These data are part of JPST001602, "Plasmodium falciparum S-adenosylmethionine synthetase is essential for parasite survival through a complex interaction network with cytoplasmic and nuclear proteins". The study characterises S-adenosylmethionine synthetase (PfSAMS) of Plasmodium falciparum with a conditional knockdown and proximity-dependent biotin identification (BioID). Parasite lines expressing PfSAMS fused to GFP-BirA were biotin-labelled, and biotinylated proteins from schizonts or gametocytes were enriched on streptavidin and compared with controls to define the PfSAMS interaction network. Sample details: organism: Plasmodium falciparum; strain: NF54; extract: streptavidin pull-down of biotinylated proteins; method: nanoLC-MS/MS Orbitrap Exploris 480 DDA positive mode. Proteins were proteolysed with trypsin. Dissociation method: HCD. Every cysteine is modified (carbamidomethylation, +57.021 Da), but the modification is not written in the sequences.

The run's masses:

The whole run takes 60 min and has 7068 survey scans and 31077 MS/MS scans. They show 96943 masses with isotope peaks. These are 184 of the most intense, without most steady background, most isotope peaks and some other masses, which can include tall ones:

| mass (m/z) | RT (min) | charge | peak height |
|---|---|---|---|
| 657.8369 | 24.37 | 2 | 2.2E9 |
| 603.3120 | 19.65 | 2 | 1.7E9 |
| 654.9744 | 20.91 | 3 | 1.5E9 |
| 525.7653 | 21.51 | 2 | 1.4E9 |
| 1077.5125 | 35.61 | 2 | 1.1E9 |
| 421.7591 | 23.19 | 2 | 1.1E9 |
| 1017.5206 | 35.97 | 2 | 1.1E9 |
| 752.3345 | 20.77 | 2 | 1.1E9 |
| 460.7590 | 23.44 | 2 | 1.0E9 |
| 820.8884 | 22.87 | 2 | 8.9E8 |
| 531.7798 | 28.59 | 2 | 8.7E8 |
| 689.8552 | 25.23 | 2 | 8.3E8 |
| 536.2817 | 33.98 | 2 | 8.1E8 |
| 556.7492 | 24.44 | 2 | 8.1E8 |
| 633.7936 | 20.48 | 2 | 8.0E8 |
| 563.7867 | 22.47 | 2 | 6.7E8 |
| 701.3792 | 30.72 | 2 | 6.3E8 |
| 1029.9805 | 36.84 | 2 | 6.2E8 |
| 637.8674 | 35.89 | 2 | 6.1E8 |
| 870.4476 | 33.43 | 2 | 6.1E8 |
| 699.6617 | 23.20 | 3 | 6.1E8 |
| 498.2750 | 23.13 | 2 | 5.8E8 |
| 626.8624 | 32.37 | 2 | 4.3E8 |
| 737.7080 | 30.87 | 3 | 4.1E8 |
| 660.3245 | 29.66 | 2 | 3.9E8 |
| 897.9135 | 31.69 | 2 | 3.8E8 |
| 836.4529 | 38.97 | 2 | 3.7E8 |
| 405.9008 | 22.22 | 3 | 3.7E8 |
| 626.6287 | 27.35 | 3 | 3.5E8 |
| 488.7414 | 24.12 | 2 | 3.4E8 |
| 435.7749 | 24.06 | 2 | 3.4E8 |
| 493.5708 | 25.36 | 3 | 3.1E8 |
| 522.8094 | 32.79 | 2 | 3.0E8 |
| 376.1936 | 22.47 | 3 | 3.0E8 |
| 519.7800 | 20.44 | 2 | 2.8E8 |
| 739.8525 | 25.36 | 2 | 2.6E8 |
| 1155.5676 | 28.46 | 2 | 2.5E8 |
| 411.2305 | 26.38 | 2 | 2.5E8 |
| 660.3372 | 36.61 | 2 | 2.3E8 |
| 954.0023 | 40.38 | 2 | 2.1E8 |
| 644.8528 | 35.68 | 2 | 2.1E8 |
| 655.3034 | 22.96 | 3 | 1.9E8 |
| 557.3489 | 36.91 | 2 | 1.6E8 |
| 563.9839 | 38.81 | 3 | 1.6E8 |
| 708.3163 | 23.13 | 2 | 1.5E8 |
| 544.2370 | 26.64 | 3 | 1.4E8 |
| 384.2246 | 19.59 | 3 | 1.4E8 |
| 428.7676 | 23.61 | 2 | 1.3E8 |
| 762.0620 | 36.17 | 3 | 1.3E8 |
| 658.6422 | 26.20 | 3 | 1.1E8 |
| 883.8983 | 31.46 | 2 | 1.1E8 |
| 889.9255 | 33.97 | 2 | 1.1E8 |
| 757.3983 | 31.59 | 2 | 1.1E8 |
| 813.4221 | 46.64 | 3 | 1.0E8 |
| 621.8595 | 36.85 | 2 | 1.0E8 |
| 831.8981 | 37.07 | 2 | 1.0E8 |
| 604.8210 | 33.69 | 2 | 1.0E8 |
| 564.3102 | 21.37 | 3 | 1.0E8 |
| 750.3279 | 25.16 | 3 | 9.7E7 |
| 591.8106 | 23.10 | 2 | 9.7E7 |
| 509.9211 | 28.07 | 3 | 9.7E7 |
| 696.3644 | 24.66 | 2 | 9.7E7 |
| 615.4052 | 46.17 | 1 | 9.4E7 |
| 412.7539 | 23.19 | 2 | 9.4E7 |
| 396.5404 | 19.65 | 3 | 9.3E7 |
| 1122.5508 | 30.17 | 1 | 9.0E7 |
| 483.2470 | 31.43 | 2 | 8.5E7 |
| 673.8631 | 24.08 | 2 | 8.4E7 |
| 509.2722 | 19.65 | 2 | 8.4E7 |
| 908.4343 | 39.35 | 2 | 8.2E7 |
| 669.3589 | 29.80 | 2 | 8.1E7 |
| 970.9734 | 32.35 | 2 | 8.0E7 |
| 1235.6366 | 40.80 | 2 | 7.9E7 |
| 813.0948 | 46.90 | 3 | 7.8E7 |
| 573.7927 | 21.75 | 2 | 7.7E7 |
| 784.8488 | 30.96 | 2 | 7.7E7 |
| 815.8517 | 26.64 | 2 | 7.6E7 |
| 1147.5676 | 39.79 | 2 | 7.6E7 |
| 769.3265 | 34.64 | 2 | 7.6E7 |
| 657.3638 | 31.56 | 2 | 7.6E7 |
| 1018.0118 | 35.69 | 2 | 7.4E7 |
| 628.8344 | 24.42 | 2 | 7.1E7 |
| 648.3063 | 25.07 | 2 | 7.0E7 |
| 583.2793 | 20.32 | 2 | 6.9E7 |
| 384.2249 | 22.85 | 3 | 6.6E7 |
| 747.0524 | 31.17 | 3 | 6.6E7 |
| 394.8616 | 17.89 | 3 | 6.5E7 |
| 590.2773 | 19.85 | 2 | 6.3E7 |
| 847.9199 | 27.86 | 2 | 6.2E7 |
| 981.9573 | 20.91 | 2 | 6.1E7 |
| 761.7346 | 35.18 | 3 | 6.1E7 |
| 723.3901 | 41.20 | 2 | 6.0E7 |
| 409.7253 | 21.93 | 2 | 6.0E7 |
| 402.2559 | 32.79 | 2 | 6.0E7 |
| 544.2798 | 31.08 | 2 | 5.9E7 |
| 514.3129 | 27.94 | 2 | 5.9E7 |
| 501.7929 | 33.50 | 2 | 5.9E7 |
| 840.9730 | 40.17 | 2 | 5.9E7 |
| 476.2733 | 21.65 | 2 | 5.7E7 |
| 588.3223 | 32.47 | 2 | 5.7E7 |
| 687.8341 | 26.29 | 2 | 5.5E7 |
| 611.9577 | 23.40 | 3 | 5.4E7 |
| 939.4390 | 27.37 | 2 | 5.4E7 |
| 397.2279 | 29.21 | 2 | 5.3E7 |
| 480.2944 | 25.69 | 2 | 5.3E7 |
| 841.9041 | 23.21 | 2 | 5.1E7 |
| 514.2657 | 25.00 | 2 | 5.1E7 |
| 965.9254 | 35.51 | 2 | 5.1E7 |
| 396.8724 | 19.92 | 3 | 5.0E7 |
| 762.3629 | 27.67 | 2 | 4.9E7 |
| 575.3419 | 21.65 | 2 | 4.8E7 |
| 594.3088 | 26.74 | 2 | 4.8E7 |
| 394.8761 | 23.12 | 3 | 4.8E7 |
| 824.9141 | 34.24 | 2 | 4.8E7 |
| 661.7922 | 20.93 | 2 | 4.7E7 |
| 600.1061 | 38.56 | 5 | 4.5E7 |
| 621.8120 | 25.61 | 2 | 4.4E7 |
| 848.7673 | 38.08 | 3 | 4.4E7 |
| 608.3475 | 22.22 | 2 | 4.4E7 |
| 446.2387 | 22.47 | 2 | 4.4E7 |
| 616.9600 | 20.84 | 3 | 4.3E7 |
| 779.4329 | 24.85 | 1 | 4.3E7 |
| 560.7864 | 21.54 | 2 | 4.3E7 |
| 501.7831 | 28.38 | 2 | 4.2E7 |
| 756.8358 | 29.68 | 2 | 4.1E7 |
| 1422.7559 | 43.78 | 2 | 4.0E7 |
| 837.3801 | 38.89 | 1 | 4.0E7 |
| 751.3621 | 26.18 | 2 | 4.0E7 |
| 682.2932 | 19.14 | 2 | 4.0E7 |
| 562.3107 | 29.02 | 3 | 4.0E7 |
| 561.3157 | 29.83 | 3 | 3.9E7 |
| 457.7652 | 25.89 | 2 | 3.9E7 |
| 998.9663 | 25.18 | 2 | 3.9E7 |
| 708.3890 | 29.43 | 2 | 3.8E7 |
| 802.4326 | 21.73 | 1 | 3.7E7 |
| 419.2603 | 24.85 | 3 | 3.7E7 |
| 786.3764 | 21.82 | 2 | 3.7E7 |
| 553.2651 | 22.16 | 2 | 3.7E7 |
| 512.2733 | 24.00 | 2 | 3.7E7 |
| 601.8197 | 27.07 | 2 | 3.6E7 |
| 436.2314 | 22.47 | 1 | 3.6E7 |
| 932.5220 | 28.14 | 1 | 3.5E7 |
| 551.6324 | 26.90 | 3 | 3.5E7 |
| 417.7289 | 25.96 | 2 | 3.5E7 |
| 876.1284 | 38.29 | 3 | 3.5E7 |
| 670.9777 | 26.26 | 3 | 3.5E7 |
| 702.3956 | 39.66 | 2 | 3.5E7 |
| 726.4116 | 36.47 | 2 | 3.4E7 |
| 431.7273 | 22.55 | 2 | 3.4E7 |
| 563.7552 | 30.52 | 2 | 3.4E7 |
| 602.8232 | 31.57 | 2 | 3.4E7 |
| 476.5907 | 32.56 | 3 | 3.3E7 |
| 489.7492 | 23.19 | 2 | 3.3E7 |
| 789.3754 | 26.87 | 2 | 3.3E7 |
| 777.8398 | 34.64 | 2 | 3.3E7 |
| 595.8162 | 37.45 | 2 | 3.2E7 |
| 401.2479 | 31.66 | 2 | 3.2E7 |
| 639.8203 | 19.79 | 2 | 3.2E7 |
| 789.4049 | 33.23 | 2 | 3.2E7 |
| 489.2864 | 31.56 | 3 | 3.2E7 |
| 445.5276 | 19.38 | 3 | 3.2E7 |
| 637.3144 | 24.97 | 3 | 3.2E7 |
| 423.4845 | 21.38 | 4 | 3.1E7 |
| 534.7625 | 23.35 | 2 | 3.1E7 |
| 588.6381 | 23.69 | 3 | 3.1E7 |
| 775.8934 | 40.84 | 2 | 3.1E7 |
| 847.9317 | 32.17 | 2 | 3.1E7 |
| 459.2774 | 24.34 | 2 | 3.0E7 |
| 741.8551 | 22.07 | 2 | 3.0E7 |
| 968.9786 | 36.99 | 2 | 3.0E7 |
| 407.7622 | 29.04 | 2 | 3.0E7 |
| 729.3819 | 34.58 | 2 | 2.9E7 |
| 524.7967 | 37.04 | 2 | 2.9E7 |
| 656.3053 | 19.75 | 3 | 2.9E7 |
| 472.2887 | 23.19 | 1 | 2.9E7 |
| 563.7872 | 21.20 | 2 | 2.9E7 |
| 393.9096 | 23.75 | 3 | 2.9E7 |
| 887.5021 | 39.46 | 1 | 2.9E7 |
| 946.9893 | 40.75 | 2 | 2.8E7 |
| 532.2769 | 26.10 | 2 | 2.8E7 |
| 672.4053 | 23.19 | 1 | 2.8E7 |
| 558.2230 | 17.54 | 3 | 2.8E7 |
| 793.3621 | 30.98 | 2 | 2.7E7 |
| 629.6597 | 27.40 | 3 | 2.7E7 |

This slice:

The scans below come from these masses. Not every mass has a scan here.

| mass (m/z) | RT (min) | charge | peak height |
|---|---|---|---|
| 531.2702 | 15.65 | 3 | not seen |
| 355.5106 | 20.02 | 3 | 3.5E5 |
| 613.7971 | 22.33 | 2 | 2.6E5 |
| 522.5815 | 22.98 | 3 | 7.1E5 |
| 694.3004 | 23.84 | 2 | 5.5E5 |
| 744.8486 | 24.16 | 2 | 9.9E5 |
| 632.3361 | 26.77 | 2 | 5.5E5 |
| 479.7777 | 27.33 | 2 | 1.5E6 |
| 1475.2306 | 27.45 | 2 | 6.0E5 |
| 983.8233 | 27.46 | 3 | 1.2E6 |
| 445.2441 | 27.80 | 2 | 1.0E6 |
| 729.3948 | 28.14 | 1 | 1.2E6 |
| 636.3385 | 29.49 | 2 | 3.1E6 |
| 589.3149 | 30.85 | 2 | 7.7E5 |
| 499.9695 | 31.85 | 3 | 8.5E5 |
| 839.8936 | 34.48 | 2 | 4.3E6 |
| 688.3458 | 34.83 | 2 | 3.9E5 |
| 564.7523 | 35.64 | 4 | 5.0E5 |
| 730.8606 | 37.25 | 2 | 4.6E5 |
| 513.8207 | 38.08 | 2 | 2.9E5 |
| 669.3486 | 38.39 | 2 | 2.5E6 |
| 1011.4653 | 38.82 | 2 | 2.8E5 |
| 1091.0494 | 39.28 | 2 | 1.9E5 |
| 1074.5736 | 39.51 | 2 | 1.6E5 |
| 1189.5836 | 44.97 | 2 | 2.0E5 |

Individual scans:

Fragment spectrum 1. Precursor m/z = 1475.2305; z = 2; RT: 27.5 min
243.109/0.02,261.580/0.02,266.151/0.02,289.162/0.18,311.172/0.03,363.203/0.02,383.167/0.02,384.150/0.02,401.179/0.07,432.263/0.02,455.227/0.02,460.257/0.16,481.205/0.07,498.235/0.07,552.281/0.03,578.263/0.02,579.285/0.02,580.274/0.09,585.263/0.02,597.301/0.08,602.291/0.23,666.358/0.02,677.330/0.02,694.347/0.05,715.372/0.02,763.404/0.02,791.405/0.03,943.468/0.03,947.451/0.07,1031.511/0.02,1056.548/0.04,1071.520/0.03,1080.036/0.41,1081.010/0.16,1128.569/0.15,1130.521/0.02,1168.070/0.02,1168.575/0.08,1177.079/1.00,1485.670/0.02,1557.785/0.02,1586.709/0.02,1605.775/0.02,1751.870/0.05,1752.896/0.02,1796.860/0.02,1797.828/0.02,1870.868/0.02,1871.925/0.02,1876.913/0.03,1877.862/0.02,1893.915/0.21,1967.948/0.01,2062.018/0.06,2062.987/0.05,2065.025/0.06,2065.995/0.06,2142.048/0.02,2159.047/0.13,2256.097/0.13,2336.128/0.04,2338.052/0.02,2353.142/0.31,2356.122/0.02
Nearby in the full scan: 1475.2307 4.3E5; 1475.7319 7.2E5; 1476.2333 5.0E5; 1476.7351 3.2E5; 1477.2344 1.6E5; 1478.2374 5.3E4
Candidate: GTQNPVPPPPAPPLTNNQGENNIPTDNR
Confidence in the match: 99%
Matched peaks: int(QN) 243.109, int(PPA) 266.151, y2 289.162, int(NPV) 311.172, int(PPPA) 363.203, b4-H2O 383.167, b4-NH3 384.150, b4 401.179, int(PPPPA) 460.257, b5-NH3 481.205, b5 498.235, b6-H2O 579.285, b6-NH3 580.274, y5-NH3 585.263, b6 597.301, y5 602.291, a7 666.358, b7-NH3 677.330, b7 694.347, y6 715.372, b8 791.405, y8 943.468, y17²⁺ 947.451, y19²⁺ 1031.511, b11 1056.548, y20-NH3²⁺ 1071.520, y20²⁺ 1080.036, y21²⁺ 1128.569, y22-H2O²⁺ 1168.070, y22-NH3²⁺ 1168.575, y22²⁺ 1177.079, y13 1485.670, y14 1586.709, y16 1796.860, y17-NH3 1876.913, y17 1893.915, y19 2062.018, y20-NH3 2142.048, y20 2159.047, y21 2256.097, y22-NH3 2336.128, y22 2353.142

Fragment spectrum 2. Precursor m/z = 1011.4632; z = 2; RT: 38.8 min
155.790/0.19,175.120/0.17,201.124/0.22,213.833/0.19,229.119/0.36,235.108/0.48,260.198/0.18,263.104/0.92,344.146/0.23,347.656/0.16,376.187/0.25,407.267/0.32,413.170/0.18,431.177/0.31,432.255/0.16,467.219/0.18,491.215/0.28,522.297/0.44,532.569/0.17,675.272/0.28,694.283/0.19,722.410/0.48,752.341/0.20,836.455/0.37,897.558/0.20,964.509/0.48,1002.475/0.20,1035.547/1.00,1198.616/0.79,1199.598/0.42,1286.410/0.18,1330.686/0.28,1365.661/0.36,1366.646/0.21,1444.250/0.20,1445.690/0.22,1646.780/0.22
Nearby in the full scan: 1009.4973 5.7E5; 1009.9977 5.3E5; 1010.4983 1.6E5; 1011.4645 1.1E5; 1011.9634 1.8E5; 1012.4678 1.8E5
Candidate: FDLDSDMYAQNSIDFLK
Confidence in the match: 99%
Matched peaks: int(SI) 201.124, int(DL) 229.119, a2 235.108, y2 260.198, b2 263.104, int(DLD) 344.146, b3 376.187, y3 407.267, int(DLDS) 431.177, b4 491.215, y4 522.297, y6 722.410, y7 836.455, y8 964.509, y9 1035.547, y10 1198.616

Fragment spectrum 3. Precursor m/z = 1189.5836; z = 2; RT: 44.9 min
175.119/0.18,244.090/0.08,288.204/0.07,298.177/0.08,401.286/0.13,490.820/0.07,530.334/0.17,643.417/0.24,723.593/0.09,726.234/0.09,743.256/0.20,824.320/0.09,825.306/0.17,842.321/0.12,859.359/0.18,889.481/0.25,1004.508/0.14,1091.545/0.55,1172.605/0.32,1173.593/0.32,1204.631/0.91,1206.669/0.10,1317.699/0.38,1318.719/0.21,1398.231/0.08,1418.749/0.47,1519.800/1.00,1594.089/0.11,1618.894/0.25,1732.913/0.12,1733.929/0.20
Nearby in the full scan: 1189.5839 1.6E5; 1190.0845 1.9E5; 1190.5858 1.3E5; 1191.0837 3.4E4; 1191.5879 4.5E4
Candidate: SSNENNNVTTILSDMDIEILR
Confidence in the match: 99%
Matched peaks: y1 175.119, y2 288.204, y3 401.286, y4 530.334, y5 643.417, b7-NH3 743.256, b8-NH3 842.321, b8 859.359, y7 889.481, y8 1004.508, y9 1091.545, y10 1204.631, y11 1317.699, y12 1418.749, y13 1519.800, y14 1618.894, y15 1732.913, y15 isotope 1733.929

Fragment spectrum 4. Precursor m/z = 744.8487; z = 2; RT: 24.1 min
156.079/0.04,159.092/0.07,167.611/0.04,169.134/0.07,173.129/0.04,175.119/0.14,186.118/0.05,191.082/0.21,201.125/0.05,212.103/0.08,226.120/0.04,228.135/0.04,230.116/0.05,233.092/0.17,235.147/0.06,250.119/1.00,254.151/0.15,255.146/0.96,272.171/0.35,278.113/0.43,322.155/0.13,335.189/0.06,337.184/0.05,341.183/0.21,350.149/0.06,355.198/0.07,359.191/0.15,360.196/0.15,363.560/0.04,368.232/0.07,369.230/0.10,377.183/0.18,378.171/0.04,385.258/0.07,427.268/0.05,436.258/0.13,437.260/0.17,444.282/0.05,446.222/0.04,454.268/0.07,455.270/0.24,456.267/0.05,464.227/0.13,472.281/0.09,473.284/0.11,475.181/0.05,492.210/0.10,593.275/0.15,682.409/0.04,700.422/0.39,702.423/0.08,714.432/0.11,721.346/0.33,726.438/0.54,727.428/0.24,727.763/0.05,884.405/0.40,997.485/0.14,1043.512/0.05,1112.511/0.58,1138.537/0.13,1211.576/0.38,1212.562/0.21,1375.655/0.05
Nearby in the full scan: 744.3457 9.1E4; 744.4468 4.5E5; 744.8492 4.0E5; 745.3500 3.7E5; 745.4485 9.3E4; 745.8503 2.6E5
Candidate: NYVDIYQEETSK
Confidence in the match: 99%
Matched peaks: a2 250.119, b2 278.113, y3 335.189, b3 377.183, y4-H2O 446.222, y4 464.227, b4-NH3 475.181, b4 492.210, y5 593.275, y6 721.346, y7 884.405, y8 997.485, y9 1112.511, y10 1211.576

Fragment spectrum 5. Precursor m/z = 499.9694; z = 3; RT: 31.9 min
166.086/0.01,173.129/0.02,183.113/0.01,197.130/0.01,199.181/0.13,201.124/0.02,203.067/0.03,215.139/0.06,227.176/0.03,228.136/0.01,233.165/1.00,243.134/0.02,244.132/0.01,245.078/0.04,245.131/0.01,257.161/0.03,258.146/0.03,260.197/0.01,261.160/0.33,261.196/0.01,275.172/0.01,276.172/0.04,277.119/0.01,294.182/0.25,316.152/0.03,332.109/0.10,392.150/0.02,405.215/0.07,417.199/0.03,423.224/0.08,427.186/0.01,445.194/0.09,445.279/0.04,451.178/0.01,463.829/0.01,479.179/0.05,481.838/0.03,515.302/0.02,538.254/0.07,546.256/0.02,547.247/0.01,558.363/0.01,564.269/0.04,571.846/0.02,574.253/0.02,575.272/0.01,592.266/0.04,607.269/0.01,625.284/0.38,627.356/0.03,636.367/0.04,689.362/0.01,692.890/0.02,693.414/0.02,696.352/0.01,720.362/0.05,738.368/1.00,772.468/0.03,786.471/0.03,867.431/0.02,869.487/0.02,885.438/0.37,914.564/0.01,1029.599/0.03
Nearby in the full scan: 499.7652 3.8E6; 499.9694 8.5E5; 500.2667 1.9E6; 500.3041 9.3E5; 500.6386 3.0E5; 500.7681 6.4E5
Candidate: IIEIDKDLIGIQK
Confidence in the match: 90%
Matched peaks: a2 199.181, b2 227.176, y2-H2O 257.161, y2-NH3 258.146, y2 275.172, y4 445.279, y9²⁺ 515.302, y5 558.363, y10²⁺ 571.846, y11-H2O²⁺ 627.356, y11²⁺ 636.367, y7 786.471, y8 914.564, y9 1029.599
Probable second peptide in the scan: LFLSDEFK (2+), giving b2 261.160, y2 294.182, y3 423.224, y4 538.254, y5 625.284, y6 738.368, y7 885.438

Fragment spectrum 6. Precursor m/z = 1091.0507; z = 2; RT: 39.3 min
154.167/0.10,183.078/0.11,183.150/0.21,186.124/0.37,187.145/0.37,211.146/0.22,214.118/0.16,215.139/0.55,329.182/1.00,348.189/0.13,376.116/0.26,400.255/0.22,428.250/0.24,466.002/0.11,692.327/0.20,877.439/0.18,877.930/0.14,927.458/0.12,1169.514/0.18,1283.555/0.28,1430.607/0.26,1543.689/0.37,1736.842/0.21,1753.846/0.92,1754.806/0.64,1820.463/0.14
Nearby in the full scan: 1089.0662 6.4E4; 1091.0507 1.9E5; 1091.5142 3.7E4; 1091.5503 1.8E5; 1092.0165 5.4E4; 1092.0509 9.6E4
Candidate: TLNVPILFNDNTFTQDSNK
Confidence in the match: 99%
Matched peaks: int(PI-CO) 183.150, int(NV-CO) 186.124, a2 187.145, int(PI) 211.146, int(NV) 214.118, b2 215.139, b3 329.182, y3 348.189, a4 400.255, b4 428.250, y6 692.327, y15²⁺ 877.439, y10 1169.514, y11 1283.555, y12 1430.607, y13 1543.689, y15-NH3 1736.842, y15 1753.846

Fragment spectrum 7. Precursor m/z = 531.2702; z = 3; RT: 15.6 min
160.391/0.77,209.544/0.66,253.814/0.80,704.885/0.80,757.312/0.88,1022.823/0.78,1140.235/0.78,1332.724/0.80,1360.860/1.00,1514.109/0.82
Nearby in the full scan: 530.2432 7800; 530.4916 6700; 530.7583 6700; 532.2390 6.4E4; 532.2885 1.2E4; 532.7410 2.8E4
Candidate: no reliable match

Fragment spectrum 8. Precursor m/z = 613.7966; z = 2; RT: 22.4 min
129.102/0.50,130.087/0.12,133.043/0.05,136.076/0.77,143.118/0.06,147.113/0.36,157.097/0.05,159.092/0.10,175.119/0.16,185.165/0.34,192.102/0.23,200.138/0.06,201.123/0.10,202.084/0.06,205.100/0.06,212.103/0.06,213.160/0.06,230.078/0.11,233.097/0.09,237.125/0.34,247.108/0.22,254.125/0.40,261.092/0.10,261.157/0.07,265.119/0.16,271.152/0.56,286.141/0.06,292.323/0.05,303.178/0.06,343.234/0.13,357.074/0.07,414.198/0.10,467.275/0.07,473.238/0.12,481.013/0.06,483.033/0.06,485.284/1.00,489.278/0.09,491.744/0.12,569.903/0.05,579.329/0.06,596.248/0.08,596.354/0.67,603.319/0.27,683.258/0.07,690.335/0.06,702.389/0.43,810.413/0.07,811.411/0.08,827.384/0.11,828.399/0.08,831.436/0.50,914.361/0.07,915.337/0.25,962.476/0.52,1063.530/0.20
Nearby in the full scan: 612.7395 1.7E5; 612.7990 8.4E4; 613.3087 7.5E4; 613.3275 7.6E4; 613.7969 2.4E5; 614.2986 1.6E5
Candidate: YTMEVNSNIR
Confidence in the match: 99%
Matched peaks: immonium Y 136.076, y1 175.119, a2 237.125, b2-H2O 247.108, b2 265.119, y4 489.278, y5 603.319, y6 702.389, y7 831.436, y8 962.476, y9 1063.530

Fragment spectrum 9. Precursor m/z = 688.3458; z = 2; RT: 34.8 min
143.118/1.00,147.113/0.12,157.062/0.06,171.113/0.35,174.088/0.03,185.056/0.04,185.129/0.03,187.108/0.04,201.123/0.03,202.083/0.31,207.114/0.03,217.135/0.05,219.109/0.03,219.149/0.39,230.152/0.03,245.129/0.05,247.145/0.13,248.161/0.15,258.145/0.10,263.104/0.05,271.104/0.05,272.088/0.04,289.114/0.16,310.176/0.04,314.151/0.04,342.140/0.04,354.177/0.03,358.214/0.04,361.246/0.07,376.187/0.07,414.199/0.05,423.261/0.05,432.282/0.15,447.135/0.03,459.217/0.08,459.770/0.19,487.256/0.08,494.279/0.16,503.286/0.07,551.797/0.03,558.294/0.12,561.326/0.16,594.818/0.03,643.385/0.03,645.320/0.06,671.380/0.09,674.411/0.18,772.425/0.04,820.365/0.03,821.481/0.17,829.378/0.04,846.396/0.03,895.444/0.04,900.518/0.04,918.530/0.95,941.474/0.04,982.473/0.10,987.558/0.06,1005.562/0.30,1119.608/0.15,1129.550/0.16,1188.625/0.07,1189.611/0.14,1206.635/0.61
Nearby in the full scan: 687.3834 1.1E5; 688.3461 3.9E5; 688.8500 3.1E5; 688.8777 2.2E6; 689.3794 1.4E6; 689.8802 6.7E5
Candidate: FVFSEDDILYK
Confidence in the match: 90%
Matched peaks: y1 147.113, a2 219.149, b2 247.145, y2 310.176, y3 423.261, y7 895.444, y8 982.473, y9 1129.550

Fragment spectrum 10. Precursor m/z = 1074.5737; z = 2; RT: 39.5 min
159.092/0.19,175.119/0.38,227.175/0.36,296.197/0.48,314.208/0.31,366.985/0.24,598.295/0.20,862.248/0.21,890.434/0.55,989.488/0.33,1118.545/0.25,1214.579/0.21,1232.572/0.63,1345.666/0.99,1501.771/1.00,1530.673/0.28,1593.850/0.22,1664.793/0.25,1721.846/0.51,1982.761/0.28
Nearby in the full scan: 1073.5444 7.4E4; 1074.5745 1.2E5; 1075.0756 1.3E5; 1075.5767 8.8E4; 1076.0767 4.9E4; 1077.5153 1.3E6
Candidate: LLSLGYGVLNEVGLNNTSER
Confidence in the match: 99%
Matched peaks: y1 175.119, b2 227.175, b3-H2O 296.197, b3 314.208, y8 890.434, y9 989.488, y10 1118.545, y11-H2O 1214.579, y11 1232.572, y12 1345.666, y14 1501.771, y16 1721.846

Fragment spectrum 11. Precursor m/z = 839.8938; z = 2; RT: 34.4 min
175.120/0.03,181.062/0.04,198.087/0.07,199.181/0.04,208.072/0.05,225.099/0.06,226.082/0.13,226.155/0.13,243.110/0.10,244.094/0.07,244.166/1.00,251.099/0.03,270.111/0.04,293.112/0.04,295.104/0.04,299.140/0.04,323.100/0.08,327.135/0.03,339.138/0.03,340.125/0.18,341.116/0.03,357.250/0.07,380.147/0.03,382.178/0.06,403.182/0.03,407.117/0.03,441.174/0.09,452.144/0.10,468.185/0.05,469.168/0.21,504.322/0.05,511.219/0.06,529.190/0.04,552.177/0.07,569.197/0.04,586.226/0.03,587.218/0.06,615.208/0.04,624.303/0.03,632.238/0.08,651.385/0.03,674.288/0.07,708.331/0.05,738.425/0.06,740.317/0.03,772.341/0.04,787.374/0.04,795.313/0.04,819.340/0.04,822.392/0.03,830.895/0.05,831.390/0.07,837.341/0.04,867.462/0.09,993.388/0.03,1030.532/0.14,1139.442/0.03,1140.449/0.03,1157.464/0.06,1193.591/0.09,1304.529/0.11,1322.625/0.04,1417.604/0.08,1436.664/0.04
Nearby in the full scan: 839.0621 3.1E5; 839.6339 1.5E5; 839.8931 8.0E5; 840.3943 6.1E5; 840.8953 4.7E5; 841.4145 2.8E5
Candidate: QNNEYYESFFIPK
Confidence in the match: 99%
Matched peaks: b2-H2O 225.099, b2-NH3 226.082, y2-H2O 226.155, b2 243.110, int(NE) 244.094, y2 244.166, int(EY) 293.112, int(YY-CO) 299.140, int(YY) 327.135, b3-H2O 339.138, b3-NH3 340.125, y3 357.250, int(YES) 380.147, int(SFF) 382.178, b4-H2O 468.185, b4-NH3 469.168, y4 504.322, int(ESFF) 511.219, b5-NH3 632.238, y5 651.385, y6 738.425, precursor-H2O²⁺ 830.895, precursor-NH3²⁺ 831.390, y7 867.462, y8 1030.532, b9-H2O 1157.464, y9 1193.591, b10-H2O 1304.529, y10 1322.625, b11-H2O 1417.604, y11 1436.664

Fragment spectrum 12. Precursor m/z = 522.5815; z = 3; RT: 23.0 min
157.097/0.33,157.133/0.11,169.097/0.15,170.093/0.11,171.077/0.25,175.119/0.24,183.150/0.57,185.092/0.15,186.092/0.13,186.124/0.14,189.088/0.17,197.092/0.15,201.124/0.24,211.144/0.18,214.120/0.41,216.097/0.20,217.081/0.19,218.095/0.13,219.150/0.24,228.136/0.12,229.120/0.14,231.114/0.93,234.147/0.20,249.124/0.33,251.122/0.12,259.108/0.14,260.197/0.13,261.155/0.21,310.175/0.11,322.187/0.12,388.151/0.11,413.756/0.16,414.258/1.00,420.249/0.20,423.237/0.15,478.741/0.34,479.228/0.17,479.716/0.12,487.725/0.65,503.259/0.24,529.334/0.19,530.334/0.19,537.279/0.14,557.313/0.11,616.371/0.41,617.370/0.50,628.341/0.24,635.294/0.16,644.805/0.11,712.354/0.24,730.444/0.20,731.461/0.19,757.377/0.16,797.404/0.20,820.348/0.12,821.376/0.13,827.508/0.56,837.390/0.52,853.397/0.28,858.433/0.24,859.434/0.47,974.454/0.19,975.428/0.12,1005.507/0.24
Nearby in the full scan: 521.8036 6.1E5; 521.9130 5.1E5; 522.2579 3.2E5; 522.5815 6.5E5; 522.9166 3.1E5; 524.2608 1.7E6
Candidate: VNMSEFTEAHSVSK
Confidence in the match: 90%
Matched peaks: a2 186.124, b2-NH3 197.092, b2 214.120, y2 234.147, y4 420.249, y9²⁺ 503.259, y5 557.313, y6 628.341, y7 757.377, y8 858.433, y9 1005.507

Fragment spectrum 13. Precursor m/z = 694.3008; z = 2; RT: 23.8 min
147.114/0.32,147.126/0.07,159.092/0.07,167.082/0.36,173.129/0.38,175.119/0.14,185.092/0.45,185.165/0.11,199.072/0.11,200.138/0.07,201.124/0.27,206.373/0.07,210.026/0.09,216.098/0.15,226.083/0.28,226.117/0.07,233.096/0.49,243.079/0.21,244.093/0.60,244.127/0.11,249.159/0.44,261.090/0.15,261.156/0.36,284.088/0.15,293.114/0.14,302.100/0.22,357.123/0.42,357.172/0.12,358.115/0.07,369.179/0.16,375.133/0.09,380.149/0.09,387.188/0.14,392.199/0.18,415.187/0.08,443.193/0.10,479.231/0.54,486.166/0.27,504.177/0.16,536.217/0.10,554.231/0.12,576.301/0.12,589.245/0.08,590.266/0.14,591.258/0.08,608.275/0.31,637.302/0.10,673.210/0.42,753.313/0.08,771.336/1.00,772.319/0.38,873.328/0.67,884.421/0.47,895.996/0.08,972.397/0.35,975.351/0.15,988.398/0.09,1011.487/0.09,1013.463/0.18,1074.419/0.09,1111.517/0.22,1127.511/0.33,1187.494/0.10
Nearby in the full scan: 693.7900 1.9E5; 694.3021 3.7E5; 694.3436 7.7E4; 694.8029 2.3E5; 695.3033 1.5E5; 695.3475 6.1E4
Candidate: EMNEIYESMNK
Confidence in the match: 99%
Matched peaks: y1 147.114, int(NE-CO) 216.098, int(NE-H2O) 226.083, a2 233.096, b2-H2O 243.079, int(NE) 244.093, y2-NH3 244.127, b2 261.090, y2 261.156, int(YE) 293.114, b3-H2O 357.123, b3 375.133, int(YES) 380.149, y3 392.199, y4 479.231, b4-H2O 486.166, b4 504.177, y5-H2O 590.266, y5 608.275, y6 771.336, y7 884.421, y8 1013.463, y9 1127.511

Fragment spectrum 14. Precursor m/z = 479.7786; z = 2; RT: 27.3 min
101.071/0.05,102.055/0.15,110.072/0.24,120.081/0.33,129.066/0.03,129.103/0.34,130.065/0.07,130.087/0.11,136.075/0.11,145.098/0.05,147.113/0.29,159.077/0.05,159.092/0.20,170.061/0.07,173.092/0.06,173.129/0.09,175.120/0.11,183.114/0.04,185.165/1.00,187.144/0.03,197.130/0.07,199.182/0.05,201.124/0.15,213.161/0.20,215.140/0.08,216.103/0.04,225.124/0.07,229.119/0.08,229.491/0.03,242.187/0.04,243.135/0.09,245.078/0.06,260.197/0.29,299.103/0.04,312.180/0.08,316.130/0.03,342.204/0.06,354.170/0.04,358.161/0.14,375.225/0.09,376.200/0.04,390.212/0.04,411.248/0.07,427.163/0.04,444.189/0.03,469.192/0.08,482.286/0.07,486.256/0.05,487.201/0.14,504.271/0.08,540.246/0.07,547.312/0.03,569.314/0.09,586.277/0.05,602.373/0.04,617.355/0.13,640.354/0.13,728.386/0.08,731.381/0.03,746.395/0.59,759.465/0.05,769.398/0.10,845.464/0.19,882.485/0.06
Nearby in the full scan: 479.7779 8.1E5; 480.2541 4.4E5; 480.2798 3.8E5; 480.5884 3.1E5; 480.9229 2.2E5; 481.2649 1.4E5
Candidate: LVELEDIK
Confidence in the match: 99%
Matched peaks: immonium E 102.055, y1-H2O 129.103, y1-NH3 130.087, y1 147.113, a2 185.165, int(VE-CO) 201.124, b2 213.161, int(EL-CO) 215.140, int(EL-H2O) 225.124, int(VE) 229.119, y2-H2O 242.187, int(EL) 243.135, int(ED) 245.078, y2 260.197, b3 342.204, int(LED) 358.161, y3 375.225, y4-H2O 486.256, int(ELED) 487.201, y4 504.271, y5 617.355, y6-H2O 728.386, y6 746.395, y7 845.464
Probable second peptide in the scan: WEQLLEASAVHR (3+), giving y1 175.120, y2 312.180, b2 316.130, y3 411.248, b3 444.189, y4 482.286, y5 569.314, y6 640.354, y7 769.398, y8 882.485

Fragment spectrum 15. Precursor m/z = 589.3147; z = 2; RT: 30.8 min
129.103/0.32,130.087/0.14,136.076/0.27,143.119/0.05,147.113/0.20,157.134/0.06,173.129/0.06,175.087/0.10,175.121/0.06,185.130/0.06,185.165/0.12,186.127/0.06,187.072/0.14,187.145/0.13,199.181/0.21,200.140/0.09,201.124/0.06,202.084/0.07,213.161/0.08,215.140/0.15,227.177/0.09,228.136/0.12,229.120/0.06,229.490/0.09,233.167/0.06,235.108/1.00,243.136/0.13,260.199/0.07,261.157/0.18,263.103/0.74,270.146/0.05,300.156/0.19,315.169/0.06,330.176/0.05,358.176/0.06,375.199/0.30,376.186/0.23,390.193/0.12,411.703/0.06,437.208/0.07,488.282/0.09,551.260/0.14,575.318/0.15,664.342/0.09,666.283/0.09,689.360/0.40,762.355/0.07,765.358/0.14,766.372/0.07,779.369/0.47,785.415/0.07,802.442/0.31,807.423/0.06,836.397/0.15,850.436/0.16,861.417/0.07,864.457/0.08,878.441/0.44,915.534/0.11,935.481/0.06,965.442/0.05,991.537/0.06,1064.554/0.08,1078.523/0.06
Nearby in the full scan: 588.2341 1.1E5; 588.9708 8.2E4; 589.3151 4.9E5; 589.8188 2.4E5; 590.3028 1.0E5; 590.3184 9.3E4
Candidate: DFLLNSINNK
Confidence in the match: 99%
Matched peaks: y1-H2O 129.103, y1-NH3 130.087, y1 147.113, int(SI-CO) 173.129, int(LL-CO) 199.181, int(LN-CO) 200.140, int(SI) 201.124, int(NS) 202.084, int(LL) 227.177, int(LN) 228.136, a2 235.108, y2 261.157, b2 263.103, int(LNS) 315.169, b3-H2O 358.176, y3 375.199, b3 376.186, y4 488.282, y5 575.318, y6 689.360, b7-H2O 785.415, y7 802.442, y8 915.534

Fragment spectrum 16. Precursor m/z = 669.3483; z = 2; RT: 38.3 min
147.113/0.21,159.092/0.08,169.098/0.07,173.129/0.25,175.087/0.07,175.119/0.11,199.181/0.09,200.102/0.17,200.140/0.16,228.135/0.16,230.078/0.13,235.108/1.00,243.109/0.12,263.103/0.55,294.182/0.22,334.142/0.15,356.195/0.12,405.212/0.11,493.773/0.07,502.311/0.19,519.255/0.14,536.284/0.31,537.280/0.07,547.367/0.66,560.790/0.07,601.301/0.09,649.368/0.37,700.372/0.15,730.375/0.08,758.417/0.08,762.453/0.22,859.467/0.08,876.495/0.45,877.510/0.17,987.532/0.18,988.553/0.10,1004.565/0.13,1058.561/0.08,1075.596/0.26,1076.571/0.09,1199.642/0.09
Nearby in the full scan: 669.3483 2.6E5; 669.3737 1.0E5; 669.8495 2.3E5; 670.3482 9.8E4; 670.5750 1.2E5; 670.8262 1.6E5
Candidate: DFAQNLLNQFK
Confidence in the match: 99%
Matched peaks: y1 147.113, int(AQ) 200.102, int(NL-CO) 200.140, int(NL) 228.135, a2 235.108, int(QN) 243.109, b2 263.103, y2 294.182, b3 334.142, int(QNL) 356.195, y3-NH3 405.212, y4-NH3 519.255, y4 536.284, y5 649.368, y6 762.453, y7-NH3 859.467, y7 876.495, y8-NH3 987.532, y9-NH3 1058.561, y9 1075.596

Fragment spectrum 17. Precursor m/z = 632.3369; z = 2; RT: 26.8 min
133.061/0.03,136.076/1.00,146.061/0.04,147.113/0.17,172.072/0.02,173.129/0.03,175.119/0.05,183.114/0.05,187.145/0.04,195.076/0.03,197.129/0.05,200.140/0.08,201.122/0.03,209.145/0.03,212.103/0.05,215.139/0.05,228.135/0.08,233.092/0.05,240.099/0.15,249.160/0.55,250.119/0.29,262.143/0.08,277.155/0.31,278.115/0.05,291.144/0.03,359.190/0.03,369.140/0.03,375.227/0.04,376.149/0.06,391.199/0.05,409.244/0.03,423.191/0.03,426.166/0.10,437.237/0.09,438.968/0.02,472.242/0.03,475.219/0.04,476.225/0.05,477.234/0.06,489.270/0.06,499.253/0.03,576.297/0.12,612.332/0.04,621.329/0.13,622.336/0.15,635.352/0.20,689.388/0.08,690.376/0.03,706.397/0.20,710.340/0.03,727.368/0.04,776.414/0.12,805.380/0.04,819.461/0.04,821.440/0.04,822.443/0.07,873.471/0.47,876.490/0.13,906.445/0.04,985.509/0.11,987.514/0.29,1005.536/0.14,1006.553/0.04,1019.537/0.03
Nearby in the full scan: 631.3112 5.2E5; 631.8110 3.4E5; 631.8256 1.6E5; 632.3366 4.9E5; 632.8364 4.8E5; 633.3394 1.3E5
Candidate: YLNPSLSNLDK
Confidence in the match: 99%
Matched peaks: immonium Y 136.076, y1 147.113, int(SL-CO) 173.129, int(SL-H2O) 183.114, int(LN-CO) 200.140, int(SL) 201.122, int(NP) 212.103, int(LN) 228.135, a2 249.160, y2 262.143, b2 277.155, y3 375.227, b3 391.199, y8²⁺ 437.237, y4-NH3 472.242, y4 489.270, int(PSLSN) 499.253, y5 576.297, y6 689.388, y7 776.414, y8 873.471, b9-NH3 985.509, y9 987.514

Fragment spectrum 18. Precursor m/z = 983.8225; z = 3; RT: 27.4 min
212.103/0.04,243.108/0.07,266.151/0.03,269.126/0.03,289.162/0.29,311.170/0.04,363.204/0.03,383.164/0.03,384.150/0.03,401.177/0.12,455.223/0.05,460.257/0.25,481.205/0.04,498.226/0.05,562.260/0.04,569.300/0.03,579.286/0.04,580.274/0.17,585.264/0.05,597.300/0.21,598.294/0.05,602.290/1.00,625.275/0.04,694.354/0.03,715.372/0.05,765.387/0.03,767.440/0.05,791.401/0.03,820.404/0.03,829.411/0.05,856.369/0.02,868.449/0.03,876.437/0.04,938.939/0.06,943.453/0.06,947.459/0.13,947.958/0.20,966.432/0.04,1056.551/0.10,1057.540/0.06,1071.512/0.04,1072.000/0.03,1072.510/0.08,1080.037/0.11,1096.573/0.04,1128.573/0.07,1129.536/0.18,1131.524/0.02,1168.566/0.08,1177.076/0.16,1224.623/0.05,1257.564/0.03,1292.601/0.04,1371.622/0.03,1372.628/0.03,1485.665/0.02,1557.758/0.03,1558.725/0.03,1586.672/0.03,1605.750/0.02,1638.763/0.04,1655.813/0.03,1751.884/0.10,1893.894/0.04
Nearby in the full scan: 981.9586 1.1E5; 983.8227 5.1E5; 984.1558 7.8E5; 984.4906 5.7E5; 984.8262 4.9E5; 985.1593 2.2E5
Same neutral mass as scan 1, in a different charge state and at about the same time. The peaks in common include scan 1's y6, y8, y13, y17, y17²⁺, y20²⁺, y21²⁺ and y22²⁺.
Candidate: GTQNPVPPPPAPPLTNNQGENNIPTDNR
Confidence in the match: 99%
Matched peaks: int(NP) 212.103, int(QN) 243.108, int(PPA) 266.151, b3-H2O 269.126, y2 289.162, int(NPV) 311.170, int(PPPA) 363.204, b4-H2O 383.164, b4-NH3 384.150, b4 401.177, int(PPPPA) 460.257, b5-NH3 481.205, b5 498.226, a6 569.300, b6-H2O 579.286, b6-NH3 580.274, y5-NH3 585.264, b6 597.300, y5 602.290, b7 694.354, y6 715.372, b8 791.401, y7 829.411, y17-NH3²⁺ 938.939, y8 943.453, y17²⁺ 947.459, y17²⁺ isotope 947.958, b11 1056.551, y20-NH3²⁺ 1071.512, y9 1072.510, y20²⁺ 1080.037, y21²⁺ 1128.573, y10 1129.536, y22-NH3²⁺ 1168.566, y22²⁺ 1177.076, y11 1257.564, y12 1371.622, y12 isotope 1372.628, y13 1485.665, y17 1893.894

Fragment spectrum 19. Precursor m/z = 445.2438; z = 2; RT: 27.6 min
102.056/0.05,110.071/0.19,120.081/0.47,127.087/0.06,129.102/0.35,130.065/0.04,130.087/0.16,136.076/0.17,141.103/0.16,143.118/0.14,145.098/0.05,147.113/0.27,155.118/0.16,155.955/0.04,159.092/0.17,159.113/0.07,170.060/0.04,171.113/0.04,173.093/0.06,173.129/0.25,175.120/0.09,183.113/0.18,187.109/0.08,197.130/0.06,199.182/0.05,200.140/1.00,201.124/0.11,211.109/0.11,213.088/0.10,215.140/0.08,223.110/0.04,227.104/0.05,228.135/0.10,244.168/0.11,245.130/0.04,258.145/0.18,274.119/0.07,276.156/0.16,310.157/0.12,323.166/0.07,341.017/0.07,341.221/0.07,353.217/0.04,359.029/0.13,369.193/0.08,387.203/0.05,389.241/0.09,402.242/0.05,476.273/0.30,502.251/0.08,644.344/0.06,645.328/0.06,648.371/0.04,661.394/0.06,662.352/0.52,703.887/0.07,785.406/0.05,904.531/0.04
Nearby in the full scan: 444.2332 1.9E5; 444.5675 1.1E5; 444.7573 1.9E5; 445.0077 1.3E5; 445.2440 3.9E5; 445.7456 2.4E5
Candidate: NIWSLEK
Confidence in the match: 95%
Matched peaks: immonium E 102.056, y1-H2O 129.102, y1-NH3 130.087, y1 147.113, immonium W 159.092, int(SL-CO) 173.129, int(SL-H2O) 183.113, a2 200.140, int(SL) 201.124, b2-NH3 211.109, b2 228.135, y2-H2O 258.145, int(WS) 274.119, y2 276.156, y5-NH3²⁺ 323.166, int(IWS-H2O) 369.193, int(IWS) 387.203, y3 389.241, y4 476.273, y5-H2O 644.344, y5-NH3 645.328, y5 662.352

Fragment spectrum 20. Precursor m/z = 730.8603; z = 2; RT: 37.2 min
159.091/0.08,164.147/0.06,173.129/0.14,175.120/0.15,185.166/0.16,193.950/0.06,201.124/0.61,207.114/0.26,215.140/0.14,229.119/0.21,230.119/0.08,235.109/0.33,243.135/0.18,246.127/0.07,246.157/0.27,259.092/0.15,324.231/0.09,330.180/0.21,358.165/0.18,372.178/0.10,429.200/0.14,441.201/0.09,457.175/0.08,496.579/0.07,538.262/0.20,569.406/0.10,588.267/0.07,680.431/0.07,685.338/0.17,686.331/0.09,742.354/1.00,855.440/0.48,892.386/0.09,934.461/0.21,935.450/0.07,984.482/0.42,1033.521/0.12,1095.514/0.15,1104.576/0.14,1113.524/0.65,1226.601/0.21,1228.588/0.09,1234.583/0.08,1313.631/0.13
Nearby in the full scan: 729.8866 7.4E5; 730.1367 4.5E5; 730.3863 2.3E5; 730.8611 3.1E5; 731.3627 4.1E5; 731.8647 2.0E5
Candidate: FSIEELGFYEAR
Confidence in the match: 99%
Matched peaks: int(SI-CO) 173.129, y1 175.120, int(SI) 201.124, a2 207.114, int(IE-CO) 215.140, b2 235.109, int(IE) 243.135, y2 246.157, int(EE) 259.092, b3-H2O 330.180, int(IEE) 372.178, int(EELG) 429.200, y4 538.262, b5-H2O 588.267, y5 685.338, y6 742.354, y7 855.440, y8 984.482, y9-H2O 1095.514, y9 1113.524, y10 1226.601, y11 1313.631

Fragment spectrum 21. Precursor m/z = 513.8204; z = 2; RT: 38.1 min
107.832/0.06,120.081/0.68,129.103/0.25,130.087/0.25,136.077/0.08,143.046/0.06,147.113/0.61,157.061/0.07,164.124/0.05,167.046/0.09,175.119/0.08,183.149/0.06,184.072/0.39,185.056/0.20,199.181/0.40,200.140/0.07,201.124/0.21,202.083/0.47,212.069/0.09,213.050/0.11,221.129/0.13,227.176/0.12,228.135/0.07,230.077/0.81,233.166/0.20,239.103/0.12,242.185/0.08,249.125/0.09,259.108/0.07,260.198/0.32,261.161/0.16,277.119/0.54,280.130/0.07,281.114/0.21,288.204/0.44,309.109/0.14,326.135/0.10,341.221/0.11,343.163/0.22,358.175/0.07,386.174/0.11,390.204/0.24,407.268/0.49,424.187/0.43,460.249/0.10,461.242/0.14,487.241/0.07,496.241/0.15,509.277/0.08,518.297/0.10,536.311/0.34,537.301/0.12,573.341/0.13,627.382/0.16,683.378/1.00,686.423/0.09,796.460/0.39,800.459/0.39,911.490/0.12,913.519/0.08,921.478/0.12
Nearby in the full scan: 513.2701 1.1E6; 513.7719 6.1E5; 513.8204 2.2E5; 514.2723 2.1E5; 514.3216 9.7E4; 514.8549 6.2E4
Candidate: LINLLGDLR
Confidence in the match: 90%
Matched peaks: y1 175.119, a2 199.181, b2 227.176, y2 288.204, b3 341.221, y4 460.249, y5 573.341, y6 686.423, y7 800.459

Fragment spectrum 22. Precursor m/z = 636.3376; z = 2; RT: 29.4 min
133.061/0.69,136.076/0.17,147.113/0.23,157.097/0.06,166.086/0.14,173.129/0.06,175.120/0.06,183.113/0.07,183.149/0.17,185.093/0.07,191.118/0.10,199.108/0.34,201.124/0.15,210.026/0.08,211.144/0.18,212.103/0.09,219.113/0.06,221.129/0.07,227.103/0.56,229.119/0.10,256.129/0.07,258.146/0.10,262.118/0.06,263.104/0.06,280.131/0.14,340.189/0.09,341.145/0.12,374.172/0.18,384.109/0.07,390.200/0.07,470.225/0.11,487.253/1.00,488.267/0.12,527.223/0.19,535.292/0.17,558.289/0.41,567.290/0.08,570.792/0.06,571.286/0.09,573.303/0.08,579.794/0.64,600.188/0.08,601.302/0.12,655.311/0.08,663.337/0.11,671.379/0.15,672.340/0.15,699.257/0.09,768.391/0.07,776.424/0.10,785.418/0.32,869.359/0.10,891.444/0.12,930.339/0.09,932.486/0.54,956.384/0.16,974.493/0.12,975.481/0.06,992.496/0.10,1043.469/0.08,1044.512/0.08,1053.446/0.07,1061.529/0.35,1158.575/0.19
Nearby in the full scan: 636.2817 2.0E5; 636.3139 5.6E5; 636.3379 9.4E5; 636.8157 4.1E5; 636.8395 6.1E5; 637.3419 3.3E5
Candidate: IPEFNLAPNEK
Confidence in the match: 99%
Matched peaks: y1 147.113, a2 183.149, int(PE-CO) 199.108, b2 211.144, int(PN) 212.103, int(PE) 227.103, y2-H2O 258.146, int(FN) 262.118, b3 340.189, int(PNE) 341.145, int(PEF) 374.172, y3 390.200, y4-NH3 470.225, b4 487.253, y5 558.289, y10-H2O²⁺ 570.792, y10-NH3²⁺ 571.286, a5 573.303, y10²⁺ 579.794, b5 601.302, y6 671.379, int(PEFNLA) 672.340, b7-NH3 768.391, b7 785.418, y8 932.486, y9-NH3 1044.512, y9 1061.529, y10 1158.575
Probable second peptide in the scan: KLEEYLDTFN (2+), giving y1 133.061, y2 280.131, b5 663.337, b6 776.424, b7 891.444, b8 992.496

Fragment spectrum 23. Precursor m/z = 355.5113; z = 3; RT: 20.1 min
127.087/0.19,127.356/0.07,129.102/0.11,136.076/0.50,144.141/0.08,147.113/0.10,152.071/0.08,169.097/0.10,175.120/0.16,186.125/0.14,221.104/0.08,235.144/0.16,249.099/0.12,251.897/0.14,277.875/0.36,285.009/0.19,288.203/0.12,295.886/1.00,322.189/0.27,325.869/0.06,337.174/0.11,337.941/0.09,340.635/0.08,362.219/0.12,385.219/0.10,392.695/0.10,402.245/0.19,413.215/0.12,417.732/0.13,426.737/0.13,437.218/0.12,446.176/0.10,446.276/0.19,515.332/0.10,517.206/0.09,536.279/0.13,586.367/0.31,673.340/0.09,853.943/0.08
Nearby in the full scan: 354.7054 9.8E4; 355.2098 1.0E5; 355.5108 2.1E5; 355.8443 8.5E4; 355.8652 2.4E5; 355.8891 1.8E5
Candidate: VYEHVDFR
Confidence in the match: 99%
Matched peaks: immonium Y 136.076, y1 175.120, a2 235.144, y2 322.189, y5²⁺ 337.174, y6-H2O²⁺ 392.695, y3 437.218, y4 536.279, y5 673.340

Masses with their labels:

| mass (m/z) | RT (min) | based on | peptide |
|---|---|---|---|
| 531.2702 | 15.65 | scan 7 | no label |
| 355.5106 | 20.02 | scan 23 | VYEHVDFR |
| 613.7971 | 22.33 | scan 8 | YTMEVNSNIR |
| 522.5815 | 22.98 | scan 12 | VNMSEFTEAHSVSK |
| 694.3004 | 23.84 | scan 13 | EMNEIYESMNK |
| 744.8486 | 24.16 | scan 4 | NYVDIYQEETSK |
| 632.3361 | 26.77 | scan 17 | YLNPSLSNLDK |
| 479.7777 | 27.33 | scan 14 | LVELEDIK |
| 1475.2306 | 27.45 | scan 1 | GTQNPVPPPPAPPLTNNQGENNIPTDNR |
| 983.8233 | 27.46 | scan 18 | GTQNPVPPPPAPPLTNNQGENNIPTDNR |
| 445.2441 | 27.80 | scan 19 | NIWSLEK |
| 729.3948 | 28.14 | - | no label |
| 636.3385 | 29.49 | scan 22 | IPEFNLAPNEK |
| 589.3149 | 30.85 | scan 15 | DFLLNSINNK |
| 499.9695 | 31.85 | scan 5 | IIEIDKDLIGIQK |
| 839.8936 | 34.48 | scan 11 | QNNEYYESFFIPK |
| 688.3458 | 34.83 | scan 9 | FVFSEDDILYK |
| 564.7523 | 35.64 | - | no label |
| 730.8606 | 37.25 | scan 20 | FSIEELGFYEAR |
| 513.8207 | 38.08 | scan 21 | LINLLGDLR |
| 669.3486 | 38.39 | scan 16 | DFAQNLLNQFK |
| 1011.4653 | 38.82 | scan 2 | FDLDSDMYAQNSIDFLK |
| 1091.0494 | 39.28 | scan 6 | TLNVPILFNDNTFTQDSNK |
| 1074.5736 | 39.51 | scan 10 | LLSLGYGVLNEVGLNNTSER |
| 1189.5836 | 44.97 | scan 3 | SSNENNNVTTILSDMDIEILR |